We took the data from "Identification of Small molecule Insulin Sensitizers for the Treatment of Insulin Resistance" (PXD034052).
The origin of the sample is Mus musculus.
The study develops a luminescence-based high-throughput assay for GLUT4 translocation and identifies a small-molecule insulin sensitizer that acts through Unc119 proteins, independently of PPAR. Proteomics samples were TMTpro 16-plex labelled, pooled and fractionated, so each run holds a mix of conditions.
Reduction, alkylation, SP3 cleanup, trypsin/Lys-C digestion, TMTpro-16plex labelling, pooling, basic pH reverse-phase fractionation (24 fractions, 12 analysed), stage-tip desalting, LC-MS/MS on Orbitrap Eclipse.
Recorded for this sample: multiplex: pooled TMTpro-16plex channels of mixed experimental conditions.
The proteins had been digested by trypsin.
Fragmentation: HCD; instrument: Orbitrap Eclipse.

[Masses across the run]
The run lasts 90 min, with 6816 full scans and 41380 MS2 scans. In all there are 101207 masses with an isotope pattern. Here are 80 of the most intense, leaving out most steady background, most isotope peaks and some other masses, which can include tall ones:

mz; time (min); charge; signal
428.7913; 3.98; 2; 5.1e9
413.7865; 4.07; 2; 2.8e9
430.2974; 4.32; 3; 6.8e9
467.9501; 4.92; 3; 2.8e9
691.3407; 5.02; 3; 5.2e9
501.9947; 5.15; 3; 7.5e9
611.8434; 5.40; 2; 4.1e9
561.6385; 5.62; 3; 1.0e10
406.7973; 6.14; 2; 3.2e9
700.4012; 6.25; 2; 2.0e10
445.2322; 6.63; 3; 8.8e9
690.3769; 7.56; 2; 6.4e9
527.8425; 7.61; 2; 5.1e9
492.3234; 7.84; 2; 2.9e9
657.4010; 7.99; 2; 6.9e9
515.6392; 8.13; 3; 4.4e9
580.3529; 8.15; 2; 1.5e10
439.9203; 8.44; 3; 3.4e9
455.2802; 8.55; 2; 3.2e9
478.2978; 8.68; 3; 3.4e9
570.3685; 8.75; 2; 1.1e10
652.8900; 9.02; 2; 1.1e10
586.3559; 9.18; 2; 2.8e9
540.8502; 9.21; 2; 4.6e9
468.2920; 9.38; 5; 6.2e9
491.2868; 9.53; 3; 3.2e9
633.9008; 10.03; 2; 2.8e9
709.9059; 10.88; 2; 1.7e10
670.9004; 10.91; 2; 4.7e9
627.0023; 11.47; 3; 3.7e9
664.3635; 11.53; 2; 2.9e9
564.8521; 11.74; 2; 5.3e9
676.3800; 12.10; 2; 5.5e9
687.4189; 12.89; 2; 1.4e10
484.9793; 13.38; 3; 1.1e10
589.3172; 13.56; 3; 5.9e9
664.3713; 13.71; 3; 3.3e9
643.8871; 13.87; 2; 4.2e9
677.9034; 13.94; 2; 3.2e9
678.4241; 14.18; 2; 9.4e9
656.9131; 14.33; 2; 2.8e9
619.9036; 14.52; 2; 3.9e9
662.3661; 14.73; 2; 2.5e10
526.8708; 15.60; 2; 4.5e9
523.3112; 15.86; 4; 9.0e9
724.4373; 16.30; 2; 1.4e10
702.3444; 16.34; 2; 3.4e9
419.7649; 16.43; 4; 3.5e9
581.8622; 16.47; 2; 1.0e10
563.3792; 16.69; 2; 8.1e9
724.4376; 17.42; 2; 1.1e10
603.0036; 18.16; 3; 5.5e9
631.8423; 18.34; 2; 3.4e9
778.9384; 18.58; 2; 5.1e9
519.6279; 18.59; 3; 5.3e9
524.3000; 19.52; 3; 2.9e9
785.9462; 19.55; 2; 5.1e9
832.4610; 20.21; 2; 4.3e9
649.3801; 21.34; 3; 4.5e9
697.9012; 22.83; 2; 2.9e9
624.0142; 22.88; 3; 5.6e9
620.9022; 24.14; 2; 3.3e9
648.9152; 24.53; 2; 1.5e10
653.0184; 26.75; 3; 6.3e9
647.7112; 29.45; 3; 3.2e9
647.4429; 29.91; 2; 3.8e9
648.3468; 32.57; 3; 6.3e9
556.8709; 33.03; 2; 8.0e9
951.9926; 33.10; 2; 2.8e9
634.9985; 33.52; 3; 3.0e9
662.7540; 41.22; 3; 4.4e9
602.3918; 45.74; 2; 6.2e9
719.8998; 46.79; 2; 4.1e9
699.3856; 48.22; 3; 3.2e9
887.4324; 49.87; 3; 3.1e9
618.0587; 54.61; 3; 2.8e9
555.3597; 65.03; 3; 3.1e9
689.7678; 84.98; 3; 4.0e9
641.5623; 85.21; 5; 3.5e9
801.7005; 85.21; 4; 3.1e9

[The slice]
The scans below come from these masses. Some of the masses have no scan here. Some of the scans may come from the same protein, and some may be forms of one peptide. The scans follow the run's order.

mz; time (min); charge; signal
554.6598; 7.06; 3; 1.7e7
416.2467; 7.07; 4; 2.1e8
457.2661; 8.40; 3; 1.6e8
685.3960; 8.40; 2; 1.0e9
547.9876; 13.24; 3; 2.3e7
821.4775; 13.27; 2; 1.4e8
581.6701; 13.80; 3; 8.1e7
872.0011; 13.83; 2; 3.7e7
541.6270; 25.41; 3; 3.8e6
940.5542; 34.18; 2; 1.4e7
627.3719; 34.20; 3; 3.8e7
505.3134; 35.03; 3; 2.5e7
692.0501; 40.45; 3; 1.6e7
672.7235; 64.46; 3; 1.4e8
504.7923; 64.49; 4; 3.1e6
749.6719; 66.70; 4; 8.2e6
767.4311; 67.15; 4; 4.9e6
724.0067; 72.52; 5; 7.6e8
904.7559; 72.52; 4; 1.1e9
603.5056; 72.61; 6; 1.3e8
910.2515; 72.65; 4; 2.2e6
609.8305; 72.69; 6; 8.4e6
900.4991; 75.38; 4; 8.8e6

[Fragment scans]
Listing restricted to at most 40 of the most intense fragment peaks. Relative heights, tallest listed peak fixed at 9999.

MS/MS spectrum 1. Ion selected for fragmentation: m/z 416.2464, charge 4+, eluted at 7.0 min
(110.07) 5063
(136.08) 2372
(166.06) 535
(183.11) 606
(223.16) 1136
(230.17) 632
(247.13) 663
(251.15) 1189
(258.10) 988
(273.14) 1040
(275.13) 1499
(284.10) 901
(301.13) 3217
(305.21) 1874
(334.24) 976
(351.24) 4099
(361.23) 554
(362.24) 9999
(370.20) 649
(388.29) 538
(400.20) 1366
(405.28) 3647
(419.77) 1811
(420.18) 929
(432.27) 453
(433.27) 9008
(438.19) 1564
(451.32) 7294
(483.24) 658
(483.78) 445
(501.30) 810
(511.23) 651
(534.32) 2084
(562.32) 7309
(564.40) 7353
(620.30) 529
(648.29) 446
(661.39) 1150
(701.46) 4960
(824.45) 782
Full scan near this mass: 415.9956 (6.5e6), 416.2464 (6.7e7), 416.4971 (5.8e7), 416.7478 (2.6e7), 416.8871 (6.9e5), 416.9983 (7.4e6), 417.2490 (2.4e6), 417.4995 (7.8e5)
Peptide candidates: {"(tmtpro)-GAEVYHHLK(tmtpro)": "almost certain, 99%"}
From: Beta-enolase (Eno3, P21550)
Labelled peaks:
| m/z | ion |
|---|---|
| 451.32 | y_1 |
| 564.40 | y_2 |
| 701.46 | y_3 |
| 351.24 | y_3²⁺ |
| 419.77 | y_4²⁺ |
| 501.30 | y_5²⁺ |
| 362.24 | b_1 |
| 433.27 | b_2 |
| 562.32 | b_3 |
| 661.39 | b_4 |
| 824.45 | b_5 |
| 334.24 | a_1 |
| 405.28 | a_2 |
| 534.32 | a_3 |
| 223.16 | internal-HL-CO |
| 247.13 | internal-HH-CO |
| 251.15 | internal-HL |
| 273.14 | internal-YH-CO |
| 275.13 | internal-HH |
| 301.13 | internal-YH |
| 400.20 | internal-VYH |
| 438.19 | internal-YHH |
| 110.07 | immonium H |
| 136.08 | immonium Y |
| 305.21 | tag ion |

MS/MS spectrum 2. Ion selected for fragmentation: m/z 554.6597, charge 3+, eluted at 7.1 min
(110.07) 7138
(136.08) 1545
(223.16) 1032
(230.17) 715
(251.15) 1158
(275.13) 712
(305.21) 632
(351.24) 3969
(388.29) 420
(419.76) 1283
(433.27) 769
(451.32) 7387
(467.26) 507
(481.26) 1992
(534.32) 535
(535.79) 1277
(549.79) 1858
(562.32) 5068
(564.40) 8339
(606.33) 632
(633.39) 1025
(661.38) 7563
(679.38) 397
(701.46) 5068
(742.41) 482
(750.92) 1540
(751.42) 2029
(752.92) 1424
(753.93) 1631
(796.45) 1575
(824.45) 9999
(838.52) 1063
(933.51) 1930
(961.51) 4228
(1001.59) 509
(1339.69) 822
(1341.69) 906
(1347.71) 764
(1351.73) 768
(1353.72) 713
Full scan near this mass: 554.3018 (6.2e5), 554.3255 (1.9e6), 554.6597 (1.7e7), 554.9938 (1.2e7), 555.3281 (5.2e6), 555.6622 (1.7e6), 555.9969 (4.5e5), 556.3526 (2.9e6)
The same neutral mass as scan 1, in a different charge state and at about the same time. Shared peaks include that scan's b_3, b_4, b_5, y_1, y_2, y_3, y_3²⁺ and y_4²⁺.
Peptide candidates: {"(tmtpro)-GAEVYHHLK(tmtpro)": "almost certain, 99%"}
From: Beta-enolase (Eno3, P21550)
Labelled peaks:
| m/z | ion |
|---|---|
| 451.32 | y_1 |
| 564.40 | y_2 |
| 701.46 | y_3 |
| 351.24 | y_3²⁺ |
| 838.52 | y_4 |
| 419.76 | y_4²⁺ |
| 1001.59 | y_5 |
| 433.27 | b_2 |
| 562.32 | b_3 |
| 661.38 | b_4 |
| 824.45 | b_5 |
| 961.51 | b_6 |
| 481.26 | b_6²⁺ |
| 549.79 | b_7²⁺ |
| 606.33 | b_8²⁺ |
| 534.32 | a_3 |
| 633.39 | a_4 |
| 796.45 | a_5 |
| 933.51 | a_6 |
| 223.16 | internal-HL-CO |
| 251.15 | internal-HL |
| 275.13 | internal-HH |
| 110.07 | immonium H |
| 136.08 | immonium Y |
| 305.21 | tag ion |

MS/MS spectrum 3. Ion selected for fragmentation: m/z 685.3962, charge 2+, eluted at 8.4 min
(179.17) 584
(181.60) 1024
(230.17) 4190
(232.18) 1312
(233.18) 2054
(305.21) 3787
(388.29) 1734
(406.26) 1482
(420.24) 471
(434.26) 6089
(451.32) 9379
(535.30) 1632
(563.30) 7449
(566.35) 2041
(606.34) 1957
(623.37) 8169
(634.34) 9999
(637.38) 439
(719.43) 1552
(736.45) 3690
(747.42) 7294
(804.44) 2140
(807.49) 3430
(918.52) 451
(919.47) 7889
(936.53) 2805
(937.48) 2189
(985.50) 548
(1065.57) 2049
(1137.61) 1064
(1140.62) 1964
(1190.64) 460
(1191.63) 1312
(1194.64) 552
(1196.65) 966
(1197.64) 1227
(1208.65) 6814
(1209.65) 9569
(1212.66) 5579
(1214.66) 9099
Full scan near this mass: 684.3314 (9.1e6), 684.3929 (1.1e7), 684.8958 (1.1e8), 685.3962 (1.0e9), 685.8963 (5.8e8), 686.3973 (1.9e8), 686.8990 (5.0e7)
Peptide candidates: {"(tmtpro)-EEALGDK(tmtpro)": "almost certain, 99%"}
From: Beta-enolase (Eno3, P21550)
Labelled peaks:
| m/z | ion |
|---|---|
| 451.32 | y_1 |
| 566.35 | y_2 |
| 623.37 | y_3 |
| 736.45 | y_4 |
| 807.49 | y_5 |
| 936.53 | y_6 |
| 434.26 | b_1 |
| 563.30 | b_2 |
| 634.34 | b_3 |
| 747.42 | b_4 |
| 804.44 | b_5 |
| 919.47 | b_6 |
| 719.43 | y_4-NH3 |
| 918.52 | y_6-H2O |
| 406.26 | a_1 |
| 535.30 | a_2 |
| 606.34 | a_3 |
| 305.21 | tag ion |

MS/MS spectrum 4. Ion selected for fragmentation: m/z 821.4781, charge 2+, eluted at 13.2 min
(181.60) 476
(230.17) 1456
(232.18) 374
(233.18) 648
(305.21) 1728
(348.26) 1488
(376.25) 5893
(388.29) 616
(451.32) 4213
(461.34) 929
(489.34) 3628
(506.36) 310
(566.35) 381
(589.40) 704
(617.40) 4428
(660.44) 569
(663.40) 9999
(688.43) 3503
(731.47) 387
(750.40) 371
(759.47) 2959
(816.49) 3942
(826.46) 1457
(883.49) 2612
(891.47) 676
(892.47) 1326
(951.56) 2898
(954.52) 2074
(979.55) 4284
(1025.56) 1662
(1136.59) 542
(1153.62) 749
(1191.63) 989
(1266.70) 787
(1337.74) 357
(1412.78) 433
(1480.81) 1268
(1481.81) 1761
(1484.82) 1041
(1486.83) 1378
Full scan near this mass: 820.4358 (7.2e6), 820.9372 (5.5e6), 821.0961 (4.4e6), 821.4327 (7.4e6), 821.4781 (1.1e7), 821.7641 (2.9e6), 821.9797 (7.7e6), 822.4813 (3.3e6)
Peptide candidates: {"(tmtpro)-AIQAAGYPDK(tmtpro)": "almost certain, 99%"}
From: Beta-enolase (Eno3, P21550)
Labelled peaks:
| m/z | ion |
|---|---|
| 451.32 | y_1 |
| 566.35 | y_2 |
| 663.40 | y_3 |
| 826.46 | y_4 |
| 883.49 | y_5 |
| 954.52 | y_6 |
| 1025.56 | y_7 |
| 1153.62 | y_8 |
| 1266.70 | y_9 |
| 376.25 | b_1 |
| 489.34 | b_2 |
| 617.40 | b_3 |
| 688.43 | b_4 |
| 759.47 | b_5 |
| 816.49 | b_6 |
| 979.55 | b_7 |
| 1191.63 | b_9 |
| 1136.59 | y_8-NH3 |
| 348.26 | a_1 |
| 461.34 | a_2 |
| 589.40 | a_3 |
| 660.44 | a_4 |
| 731.47 | a_5 |
| 951.56 | a_7 |
| 305.21 | tag ion |

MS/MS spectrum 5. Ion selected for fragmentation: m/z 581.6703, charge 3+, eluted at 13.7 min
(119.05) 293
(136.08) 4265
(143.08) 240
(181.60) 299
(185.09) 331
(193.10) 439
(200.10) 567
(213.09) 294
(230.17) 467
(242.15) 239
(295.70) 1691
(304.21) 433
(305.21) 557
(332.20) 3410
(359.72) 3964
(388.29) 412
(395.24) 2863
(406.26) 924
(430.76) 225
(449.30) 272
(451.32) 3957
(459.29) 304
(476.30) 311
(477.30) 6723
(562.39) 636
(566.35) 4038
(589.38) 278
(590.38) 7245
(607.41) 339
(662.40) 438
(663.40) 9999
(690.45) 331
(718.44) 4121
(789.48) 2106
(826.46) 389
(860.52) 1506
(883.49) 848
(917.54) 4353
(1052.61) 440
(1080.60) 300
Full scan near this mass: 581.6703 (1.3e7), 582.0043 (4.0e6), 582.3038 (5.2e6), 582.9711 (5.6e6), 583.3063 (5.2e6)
Relative to scan 4, the neutral mass is about 101.05 Da heavier. Recurring here: scan 4's y_1, y_2, y_3, y_4 and y_5. Shifted by that mass: that scan's b_1 to 477.30 (b_2 here), b_2 to 590.38 (b_3 here), b_3 to 718.44 (b_4 here), b_4 to 789.48 (b_5 here), b_5 to 860.52 (b_6 here).
Peptide candidates: {"(tmtpro)-TAIQAAGYPDK(tmtpro)": "almost certain, 99%"}
From: Beta-enolase (Eno3, P21550)
Labelled peaks:
| m/z | ion |
|---|---|
| 451.32 | y_1 |
| 566.35 | y_2 |
| 663.40 | y_3 |
| 332.20 | y_3²⁺ |
| 826.46 | y_4 |
| 883.49 | y_5 |
| 406.26 | b_1 |
| 477.30 | b_2 |
| 590.38 | b_3 |
| 718.44 | b_4 |
| 789.48 | b_5 |
| 860.52 | b_6 |
| 917.54 | b_7 |
| 1080.60 | b_8 |
| 459.29 | b_2-H2O |
| 449.30 | a_2 |
| 562.39 | a_3 |
| 690.45 | a_4 |
| 1052.61 | a_8 |
| 143.08 | internal-AA |
| 185.09 | internal-PD-CO |
| 200.10 | internal-QA |
| 213.09 | internal-PD |
| 242.15 | internal-IQ |
| 136.08 | immonium Y |
| 305.21 | tag ion |

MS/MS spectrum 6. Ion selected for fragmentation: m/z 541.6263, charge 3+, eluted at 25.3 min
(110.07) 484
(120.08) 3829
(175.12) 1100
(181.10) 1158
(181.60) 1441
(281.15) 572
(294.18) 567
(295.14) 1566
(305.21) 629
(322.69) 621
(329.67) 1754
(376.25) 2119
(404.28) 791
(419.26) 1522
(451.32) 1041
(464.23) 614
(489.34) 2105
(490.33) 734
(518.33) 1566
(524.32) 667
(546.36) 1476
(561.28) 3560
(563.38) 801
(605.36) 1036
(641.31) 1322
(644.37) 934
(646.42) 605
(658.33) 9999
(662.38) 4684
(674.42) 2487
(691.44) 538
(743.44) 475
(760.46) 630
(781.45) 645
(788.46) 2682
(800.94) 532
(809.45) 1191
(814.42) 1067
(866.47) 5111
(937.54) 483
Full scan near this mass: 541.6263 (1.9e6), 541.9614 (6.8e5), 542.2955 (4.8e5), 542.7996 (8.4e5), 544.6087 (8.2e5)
Peptide candidates: {"(tmtpro)-GGVSGFGVPPASMR": "almost certain, 99%"}
From: Derlin-1 (Derl1, Q99J56)
Labelled peaks:
| m/z | ion |
|---|---|
| 175.12 | y_1 |
| 464.23 | y_4 |
| 561.28 | y_5 |
| 281.15 | y_5²⁺ |
| 658.33 | y_6 |
| 329.67 | y_6²⁺ |
| 814.42 | y_8 |
| 419.26 | b_2 |
| 518.33 | b_3 |
| 605.36 | b_4 |
| 662.38 | b_5 |
| 809.45 | b_6 |
| 866.47 | b_7 |
| 641.31 | y_6-NH3 |
| 644.37 | b_5-H2O |
| 490.33 | a_3 |
| 781.45 | a_6 |
| 120.08 | immonium F |
| 305.21 | tag ion |

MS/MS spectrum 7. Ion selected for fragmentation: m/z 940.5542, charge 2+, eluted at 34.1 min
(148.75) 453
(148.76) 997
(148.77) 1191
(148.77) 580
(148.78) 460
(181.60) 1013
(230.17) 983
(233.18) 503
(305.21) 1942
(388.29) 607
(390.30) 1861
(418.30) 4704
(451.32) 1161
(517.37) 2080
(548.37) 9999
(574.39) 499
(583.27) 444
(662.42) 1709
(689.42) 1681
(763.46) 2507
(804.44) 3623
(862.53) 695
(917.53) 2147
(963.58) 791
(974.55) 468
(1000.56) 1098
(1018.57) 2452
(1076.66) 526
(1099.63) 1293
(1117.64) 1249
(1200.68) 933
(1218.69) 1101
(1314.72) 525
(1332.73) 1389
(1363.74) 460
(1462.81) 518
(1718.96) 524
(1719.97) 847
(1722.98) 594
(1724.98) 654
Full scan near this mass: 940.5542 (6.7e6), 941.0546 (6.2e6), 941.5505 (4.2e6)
Peptide candidates: {"(tmtpro)-IVGDDLTVTNPK(tmtpro)": "almost certain, 99%"}
From: Beta-enolase (Eno3, P21550) (or a close relative)
Labelled peaks:
| m/z | ion |
|---|---|
| 451.32 | y_1 |
| 548.37 | y_2 |
| 662.42 | y_3 |
| 763.46 | y_4 |
| 862.53 | y_5 |
| 963.58 | y_6 |
| 1076.66 | y_7 |
| 1363.74 | y_10 |
| 1462.81 | y_11 |
| 418.30 | b_1 |
| 517.37 | b_2 |
| 574.39 | b_3 |
| 689.42 | b_4 |
| 804.44 | b_5 |
| 917.53 | b_6 |
| 1018.57 | b_7 |
| 1117.64 | b_8 |
| 1218.69 | b_9 |
| 1332.73 | b_10 |
| 1000.56 | b_7-H2O |
| 1099.63 | b_8-H2O |
| 1200.68 | b_9-H2O |
| 1314.72 | b_10-H2O |
| 390.30 | a_1 |
| 305.21 | tag ion |

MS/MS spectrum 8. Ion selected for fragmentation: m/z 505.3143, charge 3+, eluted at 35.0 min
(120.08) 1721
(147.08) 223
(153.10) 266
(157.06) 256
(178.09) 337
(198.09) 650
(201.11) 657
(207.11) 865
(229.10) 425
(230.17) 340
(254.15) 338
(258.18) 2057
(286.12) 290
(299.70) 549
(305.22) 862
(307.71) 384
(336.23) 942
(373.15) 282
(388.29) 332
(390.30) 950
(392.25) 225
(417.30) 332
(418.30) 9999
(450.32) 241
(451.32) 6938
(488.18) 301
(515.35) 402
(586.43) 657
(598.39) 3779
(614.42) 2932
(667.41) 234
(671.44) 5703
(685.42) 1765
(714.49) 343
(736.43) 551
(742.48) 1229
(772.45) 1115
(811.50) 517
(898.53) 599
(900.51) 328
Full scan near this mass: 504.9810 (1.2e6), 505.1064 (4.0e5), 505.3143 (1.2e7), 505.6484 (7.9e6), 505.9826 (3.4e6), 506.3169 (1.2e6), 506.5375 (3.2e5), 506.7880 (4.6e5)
Peptide candidates: {"(tmtpro)-LPVGASSFK(tmtpro)": "almost certain, 99%"}
From: Beta-enolase (Eno3, P21550)
Labelled peaks:
| m/z | ion |
|---|---|
| 451.32 | y_1 |
| 598.39 | y_2 |
| 299.70 | y_2²⁺ |
| 685.42 | y_3 |
| 772.45 | y_4 |
| 900.51 | y_6 |
| 418.30 | b_1 |
| 515.35 | b_2 |
| 614.42 | b_3 |
| 671.44 | b_4 |
| 742.48 | b_5 |
| 667.41 | y_3-H2O |
| 811.50 | b_6-H2O |
| 898.53 | b_7-H2O |
| 390.30 | a_1 |
| 586.43 | a_3 |
| 714.49 | a_5 |
| 254.15 | internal-PVG |
| 120.08 | immonium F |
| 305.22 | tag ion |

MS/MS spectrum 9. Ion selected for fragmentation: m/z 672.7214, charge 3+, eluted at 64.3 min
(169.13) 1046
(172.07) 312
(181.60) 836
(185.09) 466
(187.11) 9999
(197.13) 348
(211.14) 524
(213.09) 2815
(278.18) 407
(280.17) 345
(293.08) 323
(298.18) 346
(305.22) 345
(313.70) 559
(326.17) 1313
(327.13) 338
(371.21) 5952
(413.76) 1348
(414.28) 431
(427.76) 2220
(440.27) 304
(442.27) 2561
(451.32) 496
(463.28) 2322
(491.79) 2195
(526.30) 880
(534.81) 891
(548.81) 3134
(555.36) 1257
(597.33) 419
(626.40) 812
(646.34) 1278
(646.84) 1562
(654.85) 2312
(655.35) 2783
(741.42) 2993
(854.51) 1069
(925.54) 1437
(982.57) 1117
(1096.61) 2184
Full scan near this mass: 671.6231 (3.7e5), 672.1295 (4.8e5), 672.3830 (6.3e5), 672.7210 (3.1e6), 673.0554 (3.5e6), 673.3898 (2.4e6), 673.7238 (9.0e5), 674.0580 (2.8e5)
Peptide candidates: {"(tmtpro)-HIADLAGNPDLVLPVPA": "almost certain, 99%"}
From: Beta-enolase (Eno3, P21550)
Labelled peaks:
| m/z | ion |
|---|---|
| 187.11 | y_2 |
| 442.27 | b_1 |
| 555.36 | b_2 |
| 278.18 | b_2²⁺ |
| 626.40 | b_3 |
| 313.70 | b_3²⁺ |
| 741.42 | b_4 |
| 371.21 | b_4²⁺ |
| 854.51 | b_5 |
| 427.76 | b_5²⁺ |
| 925.54 | b_6 |
| 463.28 | b_6²⁺ |
| 982.57 | b_7 |
| 491.79 | b_7²⁺ |
| 1096.61 | b_8 |
| 548.81 | b_8²⁺ |
| 597.33 | b_9²⁺ |
| 654.85 | b_10²⁺ |
| 646.34 | b_10-NH3²⁺ |
| 414.28 | a_1 |
| 169.13 | internal-PV-CO |
| 172.07 | internal-GN |
| 185.09 | internal-PD-CO |
| 197.13 | internal-PV |
| 211.14 | internal-LP |
| 213.09 | internal-PD |
| 326.17 | internal-PDL |
| 327.13 | internal-NPD |
| 305.22 | tag ion |
| 646.84 | b_10-NH3²⁺ 13C |
| 655.35 | b_10²⁺ 13C |

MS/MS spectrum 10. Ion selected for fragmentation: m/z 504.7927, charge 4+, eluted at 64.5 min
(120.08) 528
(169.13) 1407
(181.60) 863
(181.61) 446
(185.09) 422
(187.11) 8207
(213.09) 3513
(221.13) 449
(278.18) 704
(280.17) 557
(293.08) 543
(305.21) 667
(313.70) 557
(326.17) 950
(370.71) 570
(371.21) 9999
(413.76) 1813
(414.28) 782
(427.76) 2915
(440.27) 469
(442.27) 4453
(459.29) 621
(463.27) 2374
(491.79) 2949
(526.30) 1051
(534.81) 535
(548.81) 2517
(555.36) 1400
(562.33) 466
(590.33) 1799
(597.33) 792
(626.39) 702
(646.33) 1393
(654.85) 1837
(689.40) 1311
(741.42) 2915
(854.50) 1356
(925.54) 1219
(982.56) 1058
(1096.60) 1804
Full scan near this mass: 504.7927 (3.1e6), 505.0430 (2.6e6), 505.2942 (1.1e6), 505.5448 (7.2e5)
Same neutral mass as scan 9, in a different charge state and at about the same time. The peaks in common include that scan's b_6²⁺, b_7, b_7²⁺, b_8, b_8²⁺, b_9²⁺, b_10²⁺ and y_2.
Peptide candidates: {"(tmtpro)-HIADLAGNPDLVLPVPA": "almost certain, 99%"}
From: Beta-enolase (Eno3, P21550)
Labelled peaks:
| m/z | ion |
|---|---|
| 187.11 | y_2 |
| 442.27 | b_1 |
| 555.36 | b_2 |
| 278.18 | b_2²⁺ |
| 626.39 | b_3 |
| 313.70 | b_3²⁺ |
| 741.42 | b_4 |
| 371.21 | b_4²⁺ |
| 854.50 | b_5 |
| 427.76 | b_5²⁺ |
| 925.54 | b_6 |
| 463.27 | b_6²⁺ |
| 982.56 | b_7 |
| 491.79 | b_7²⁺ |
| 1096.60 | b_8 |
| 548.81 | b_8²⁺ |
| 597.33 | b_9²⁺ |
| 654.85 | b_10²⁺ |
| 646.33 | b_10-NH3²⁺ |
| 414.28 | a_1 |
| 185.09 | internal-PD-CO |
| 213.09 | internal-PD |
| 326.17 | internal-PDL |
| 305.21 | tag ion |

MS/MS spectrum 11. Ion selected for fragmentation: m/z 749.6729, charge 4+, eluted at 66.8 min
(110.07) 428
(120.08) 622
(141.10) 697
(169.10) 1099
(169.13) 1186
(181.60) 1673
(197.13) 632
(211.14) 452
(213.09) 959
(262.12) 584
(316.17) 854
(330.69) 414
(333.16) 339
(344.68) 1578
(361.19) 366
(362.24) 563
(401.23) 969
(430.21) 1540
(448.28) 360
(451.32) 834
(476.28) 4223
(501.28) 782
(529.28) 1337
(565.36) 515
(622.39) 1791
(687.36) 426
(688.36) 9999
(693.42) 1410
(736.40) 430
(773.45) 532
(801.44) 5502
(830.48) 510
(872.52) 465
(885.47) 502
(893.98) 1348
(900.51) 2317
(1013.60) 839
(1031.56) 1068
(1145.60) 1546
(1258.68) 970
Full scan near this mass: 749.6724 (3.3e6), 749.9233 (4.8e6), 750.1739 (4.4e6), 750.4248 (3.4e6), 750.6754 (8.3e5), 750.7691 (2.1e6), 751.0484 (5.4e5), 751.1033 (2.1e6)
Peptide candidates: {"(tmtpro)-GNPDLVLPVPAFNVINGGSHAGNK(tmtpro)": "almost certain, 99%"}
From: Beta-enolase (Eno3, P21550)
Labelled peaks:
| m/z | ion |
|---|---|
| 451.32 | y_1 |
| 565.36 | y_2 |
| 622.39 | y_3 |
| 693.42 | y_4 |
| 830.48 | y_5 |
| 1031.56 | y_8 |
| 1145.60 | y_9 |
| 1258.68 | y_10 |
| 736.40 | y_12²⁺ |
| 893.98 | y_15²⁺ |
| 362.24 | b_1 |
| 476.28 | b_2 |
| 688.36 | b_4 |
| 801.44 | b_5 |
| 900.51 | b_6 |
| 1013.60 | b_7 |
| 885.47 | y_15-NH3²⁺ |
| 448.28 | a_2 |
| 773.45 | a_5 |
| 872.52 | a_6 |
| 141.10 | internal-PA-CO |
| 169.10 | internal-PA |
| 169.13 | internal-PV-CO |
| 197.13 | internal-PV |
| 211.14 | internal-LP |
| 213.09 | internal-PD |
| 262.12 | internal-FN |
| 316.17 | internal-PAF |
| 333.16 | internal-AFN |
| 361.19 | internal-FNV |
| 430.21 | internal-PAFN |
| 529.28 | internal-PAFNV |
| 110.07 | immonium H |
| 120.08 | immonium F |

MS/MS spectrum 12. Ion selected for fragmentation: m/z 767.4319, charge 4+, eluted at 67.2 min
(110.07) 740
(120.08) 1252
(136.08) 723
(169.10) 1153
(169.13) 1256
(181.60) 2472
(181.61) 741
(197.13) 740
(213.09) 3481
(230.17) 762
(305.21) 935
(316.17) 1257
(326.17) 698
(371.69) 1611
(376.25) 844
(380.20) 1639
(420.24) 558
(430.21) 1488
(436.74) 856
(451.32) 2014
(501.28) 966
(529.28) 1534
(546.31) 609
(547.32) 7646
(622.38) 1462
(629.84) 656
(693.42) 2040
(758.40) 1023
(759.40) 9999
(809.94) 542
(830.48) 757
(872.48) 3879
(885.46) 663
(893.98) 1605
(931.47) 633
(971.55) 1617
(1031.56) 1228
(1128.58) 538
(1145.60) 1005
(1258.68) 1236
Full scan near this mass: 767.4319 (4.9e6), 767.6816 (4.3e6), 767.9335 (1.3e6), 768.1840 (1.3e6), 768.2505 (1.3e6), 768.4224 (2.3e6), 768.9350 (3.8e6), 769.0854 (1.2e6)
Compared with scan 11, the neutral mass is about 71.04 Da heavier. The peaks in common include scan 11's y_1, y_3, y_4, y_5, y_8, y_9, y_10 and y_15²⁺. Moved by the same mass: that scan's b_2 to 547.32 (b_3 here), b_4 to 759.40 (b_5 here), b_5 to 872.48 (b_6 here), b_6 to 971.55 (b_7 here).
Peptide candidates: {"(tmtpro)-AGNPDLVLPVPAFNVINGGSHAGNK(tmtpro)": "almost certain, 99%"}
From: Beta-enolase (Eno3, P21550)
Labelled peaks:
| m/z | ion |
|---|---|
| 451.32 | y_1 |
| 622.38 | y_3 |
| 693.42 | y_4 |
| 830.48 | y_5 |
| 1031.56 | y_8 |
| 1145.60 | y_9 |
| 1258.68 | y_10 |
| 629.84 | y_10²⁺ |
| 809.94 | y_13²⁺ |
| 893.98 | y_15²⁺ |
| 376.25 | b_1 |
| 547.32 | b_3 |
| 759.40 | b_5 |
| 872.48 | b_6 |
| 971.55 | b_7 |
| 1128.58 | y_9-NH3 |
| 885.46 | y_15-NH3²⁺ |
| 169.10 | internal-PA |
| 169.13 | internal-PV-CO |
| 197.13 | internal-PV |
| 213.09 | internal-PD |
| 316.17 | internal-PAF |
| 326.17 | internal-PDL |
| 430.21 | internal-PAFN |
| 529.28 | internal-PAFNV |
| 110.07 | immonium H |
| 120.08 | immonium F |
| 305.21 | tag ion |

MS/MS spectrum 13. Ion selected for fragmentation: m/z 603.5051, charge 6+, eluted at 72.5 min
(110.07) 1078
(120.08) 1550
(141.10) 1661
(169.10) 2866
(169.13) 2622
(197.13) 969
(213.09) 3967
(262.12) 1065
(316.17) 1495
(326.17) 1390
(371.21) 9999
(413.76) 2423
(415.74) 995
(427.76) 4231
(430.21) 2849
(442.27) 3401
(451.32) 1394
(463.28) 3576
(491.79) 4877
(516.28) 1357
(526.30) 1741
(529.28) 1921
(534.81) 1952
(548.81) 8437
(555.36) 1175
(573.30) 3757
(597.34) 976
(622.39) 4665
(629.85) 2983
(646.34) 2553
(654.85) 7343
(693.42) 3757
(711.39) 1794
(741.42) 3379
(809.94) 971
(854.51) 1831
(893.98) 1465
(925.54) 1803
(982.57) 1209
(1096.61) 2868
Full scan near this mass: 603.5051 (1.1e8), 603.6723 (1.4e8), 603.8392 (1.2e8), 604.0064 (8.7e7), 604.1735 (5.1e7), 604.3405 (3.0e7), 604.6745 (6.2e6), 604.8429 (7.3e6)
Compared with scan 12, this peptide measures about 549.29 Da heavier. The peaks in common include that scan's y_1, y_3, y_4, y_10²⁺, y_13²⁺ and y_15²⁺. Shifted by that mass: that scan's b_1 to 925.54 (b_6 here), b_3 to 1096.61 (b_8 here).
Peptide candidates: {"(tmtpro)-HIADLAGNPDLVLPVPAFNVINGGSHAGNK(tmtpro)": "almost certain, 99%"}
From: Beta-enolase (Eno3, P21550)
Labelled peaks:
| m/z | ion |
|---|---|
| 451.32 | y_1 |
| 622.39 | y_3 |
| 693.42 | y_4 |
| 415.74 | y_5²⁺ |
| 516.28 | y_8²⁺ |
| 573.30 | y_9²⁺ |
| 629.85 | y_10²⁺ |
| 809.94 | y_13²⁺ |
| 893.98 | y_15²⁺ |
| 442.27 | b_1 |
| 555.36 | b_2 |
| 741.42 | b_4 |
| 371.21 | b_4²⁺ |
| 854.51 | b_5 |
| 427.76 | b_5²⁺ |
| 925.54 | b_6 |
| 463.28 | b_6²⁺ |
| 982.57 | b_7 |
| 491.79 | b_7²⁺ |
| 1096.61 | b_8 |
| 548.81 | b_8²⁺ |
| 597.34 | b_9²⁺ |
| 654.85 | b_10²⁺ |
| 711.39 | b_11²⁺ |
| 646.34 | b_10-NH3²⁺ |
| 141.10 | internal-PA-CO |
| 169.10 | internal-PA |
| 169.13 | internal-PV-CO |
| 197.13 | internal-PV |
| 213.09 | internal-PD |
| 262.12 | internal-FN |
| 316.17 | internal-PAF |
| 326.17 | internal-PDL |
| 430.21 | internal-PAFN |
| 529.28 | internal-PAFNV |
| 110.07 | immonium H |
| 120.08 | immonium F |

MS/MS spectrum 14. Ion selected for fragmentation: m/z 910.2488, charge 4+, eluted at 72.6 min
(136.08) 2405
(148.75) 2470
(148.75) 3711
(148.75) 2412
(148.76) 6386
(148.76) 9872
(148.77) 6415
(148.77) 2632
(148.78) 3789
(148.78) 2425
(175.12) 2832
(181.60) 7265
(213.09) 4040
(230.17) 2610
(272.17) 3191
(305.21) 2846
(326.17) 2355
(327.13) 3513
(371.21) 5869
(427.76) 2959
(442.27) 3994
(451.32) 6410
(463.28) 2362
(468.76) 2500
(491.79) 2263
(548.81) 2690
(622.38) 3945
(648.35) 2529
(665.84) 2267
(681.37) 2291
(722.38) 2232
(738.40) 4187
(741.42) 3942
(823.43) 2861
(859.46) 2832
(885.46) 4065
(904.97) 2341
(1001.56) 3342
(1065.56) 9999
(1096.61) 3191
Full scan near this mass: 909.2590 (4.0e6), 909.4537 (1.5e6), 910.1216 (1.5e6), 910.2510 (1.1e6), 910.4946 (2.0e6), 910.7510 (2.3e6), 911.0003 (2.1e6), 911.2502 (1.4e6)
Peptide candidates: {"(tmtpro)-HIADLAGNPDLVLPVPAFNVINGGSHAGNK(tmtpro), carrying a sodium ion in place of a proton (+21.982 Da) at an undetermined site": "about even, 40%"}
From: Beta-enolase (Eno3, P21550), if the peptide is right
Labelled peaks:
| m/z | ion |
|---|---|
| 451.32 | y_1 |
| 622.38 | y_3 |
| 442.27 | b_1 |
| 741.42 | b_4 |
| 371.21 | b_4²⁺ |
| 427.76 | b_5²⁺ |
| 463.28 | b_6²⁺ |
| 491.79 | b_7²⁺ |
| 1096.61 | b_8 |
| 548.81 | b_8²⁺ |
| 665.84 | b_10²⁺ |
| 722.38 | b_11²⁺ |
| 885.46 | y_15-NH3²⁺ |
| 1001.56 | b_17-H2O²⁺ |
| 305.21 | tag ion |

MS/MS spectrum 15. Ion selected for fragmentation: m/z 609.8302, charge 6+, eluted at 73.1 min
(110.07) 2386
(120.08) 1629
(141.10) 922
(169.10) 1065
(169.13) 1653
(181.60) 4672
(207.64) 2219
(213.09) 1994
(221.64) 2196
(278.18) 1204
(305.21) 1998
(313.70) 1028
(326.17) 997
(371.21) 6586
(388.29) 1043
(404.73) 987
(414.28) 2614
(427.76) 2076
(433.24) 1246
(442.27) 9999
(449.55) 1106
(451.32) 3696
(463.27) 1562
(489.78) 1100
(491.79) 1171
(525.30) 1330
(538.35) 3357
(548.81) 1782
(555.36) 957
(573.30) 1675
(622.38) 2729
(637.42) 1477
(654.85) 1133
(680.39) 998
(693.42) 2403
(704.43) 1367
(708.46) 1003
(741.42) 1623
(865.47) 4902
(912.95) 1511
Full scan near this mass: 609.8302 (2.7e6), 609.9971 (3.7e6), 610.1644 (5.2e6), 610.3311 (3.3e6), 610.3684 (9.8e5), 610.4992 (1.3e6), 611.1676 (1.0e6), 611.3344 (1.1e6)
Peptide candidates: no confident match

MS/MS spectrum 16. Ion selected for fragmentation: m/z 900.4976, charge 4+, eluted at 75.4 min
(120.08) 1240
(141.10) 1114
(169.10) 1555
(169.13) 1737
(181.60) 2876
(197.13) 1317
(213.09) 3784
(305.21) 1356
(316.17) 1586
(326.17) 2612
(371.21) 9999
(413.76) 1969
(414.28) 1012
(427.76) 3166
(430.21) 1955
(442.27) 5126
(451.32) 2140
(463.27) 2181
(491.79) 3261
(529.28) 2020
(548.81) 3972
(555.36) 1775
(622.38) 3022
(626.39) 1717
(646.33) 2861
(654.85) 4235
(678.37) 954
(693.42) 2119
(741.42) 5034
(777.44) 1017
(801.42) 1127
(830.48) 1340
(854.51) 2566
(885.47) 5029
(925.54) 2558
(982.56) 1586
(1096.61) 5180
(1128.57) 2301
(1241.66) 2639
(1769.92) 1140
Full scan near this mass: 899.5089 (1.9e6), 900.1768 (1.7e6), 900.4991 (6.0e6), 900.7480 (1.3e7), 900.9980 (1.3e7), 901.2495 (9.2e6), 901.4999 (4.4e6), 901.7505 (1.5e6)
Against scan 13, the neutral mass is about 17.03 Da lighter. Recurring here: scan 13's b_7, b_7²⁺, b_8, b_8²⁺, b_10²⁺, y_1, y_3 and y_4. Shifted by that mass, divided by the ion's charge: scan 13's y_13²⁺ to 801.42, y_15²⁺ to 885.47.
Peptide candidates: {"(tmtpro)-HIADLAGNPDLVLPVPAFNVIN(-nh3)GGSHAGNK(tmtpro)": "more likely than not, 70%"}
From: Beta-enolase (Eno3, P21550), if the peptide is right
Labelled peaks:
| m/z | ion |
|---|---|
| 451.32 | y_1 |
| 622.38 | y_3 |
| 693.42 | y_4 |
| 830.48 | y_5 |
| 1128.57 | y_9 |
| 1241.66 | y_10 |
| 801.42 | y_13²⁺ |
| 1769.92 | y_15 |
| 885.47 | y_15²⁺ |
| 442.27 | b_1 |
| 555.36 | b_2 |
| 626.39 | b_3 |
| 741.42 | b_4 |
| 371.21 | b_4²⁺ |
| 854.51 | b_5 |
| 427.76 | b_5²⁺ |
| 925.54 | b_6 |
| 463.27 | b_6²⁺ |
| 982.56 | b_7 |
| 491.79 | b_7²⁺ |
| 1096.61 | b_8 |
| 548.81 | b_8²⁺ |
| 654.85 | b_10²⁺ |
| 646.33 | b_10-NH3²⁺ |
| 414.28 | a_1 |
| 141.10 | internal-PA-CO |
| 169.10 | internal-PA |
| 169.13 | internal-PV-CO |
| 197.13 | internal-PV |
| 213.09 | internal-PD |
| 316.17 | internal-PAF |
| 326.17 | internal-PDL |
| 430.21 | internal-PAFN |
| 529.28 | internal-PAFNV |
| 120.08 | immonium F |
| 305.21 | tag ion |

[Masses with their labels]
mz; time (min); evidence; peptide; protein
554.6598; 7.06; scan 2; (tmtpro)-GAEVYHHLK(tmtpro); Eno3
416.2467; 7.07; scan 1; (tmtpro)-GAEVYHHLK(tmtpro); Eno3
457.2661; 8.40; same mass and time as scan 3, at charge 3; (tmtpro)-EEALGDK(tmtpro); Eno3
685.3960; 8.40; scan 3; (tmtpro)-EEALGDK(tmtpro); Eno3
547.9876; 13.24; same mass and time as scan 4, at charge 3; (tmtpro)-AIQAAGYPDK(tmtpro); Eno3
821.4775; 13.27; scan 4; (tmtpro)-AIQAAGYPDK(tmtpro); Eno3
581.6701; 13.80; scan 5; (tmtpro)-TAIQAAGYPDK(tmtpro); Eno3
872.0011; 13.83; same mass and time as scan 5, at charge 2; (tmtpro)-TAIQAAGYPDK(tmtpro); Eno3
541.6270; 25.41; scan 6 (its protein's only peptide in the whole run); (tmtpro)-GGVSGFGVPPASMR; Derl1 (rests on one peptide)
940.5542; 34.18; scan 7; (tmtpro)-IVGDDLTVTNPK(tmtpro); Eno3 (or a close relative)
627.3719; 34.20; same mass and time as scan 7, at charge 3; (tmtpro)-IVGDDLTVTNPK(tmtpro); Eno3 (or a close relative)
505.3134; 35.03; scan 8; (tmtpro)-LPVGASSFK(tmtpro); Eno3
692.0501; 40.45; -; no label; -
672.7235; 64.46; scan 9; (tmtpro)-HIADLAGNPDLVLPVPA; Eno3
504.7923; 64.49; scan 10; (tmtpro)-HIADLAGNPDLVLPVPA; Eno3
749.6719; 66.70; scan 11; (tmtpro)-GNPDLVLPVPAFNVINGGSHAGNK(tmtpro); Eno3
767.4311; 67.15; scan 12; (tmtpro)-AGNPDLVLPVPAFNVINGGSHAGNK(tmtpro); Eno3
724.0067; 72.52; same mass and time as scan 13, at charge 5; (tmtpro)-HIADLAGNPDLVLPVPAFNVINGGSHAGNK(tmtpro); Eno3
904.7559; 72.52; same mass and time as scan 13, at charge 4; (tmtpro)-HIADLAGNPDLVLPVPAFNVINGGSHAGNK(tmtpro); Eno3
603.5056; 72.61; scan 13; (tmtpro)-HIADLAGNPDLVLPVPAFNVINGGSHAGNK(tmtpro); Eno3
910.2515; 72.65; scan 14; (tmtpro)-HIADLAGNPDLVLPVPAFNVINGGSHAGNK(tmtpro) plus a sodium ion in place of a proton (+21.982 Da), site not determined (only a guess); Eno3, if the peptide is right
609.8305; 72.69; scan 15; no label; -
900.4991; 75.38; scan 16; (tmtpro)-HIADLAGNPDLVLPVPAFNVIN(-nh3)GGSHAGNK(tmtpro) (uncertain); Eno3, if the peptide is right

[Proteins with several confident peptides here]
- Scans 1, 2, 3, 4, 5, 7, 8, 9, 10, 11, 12 and 13: 10 peptides of Beta-enolase (Eno3, P21550). These scans cover residues 133-162, 171-179, 185-193, 229-239, 315-326 and 414-420 of its 434 residues. 1 of the peptides could also come from a close relative. Scans 14 and 16 may belong here too.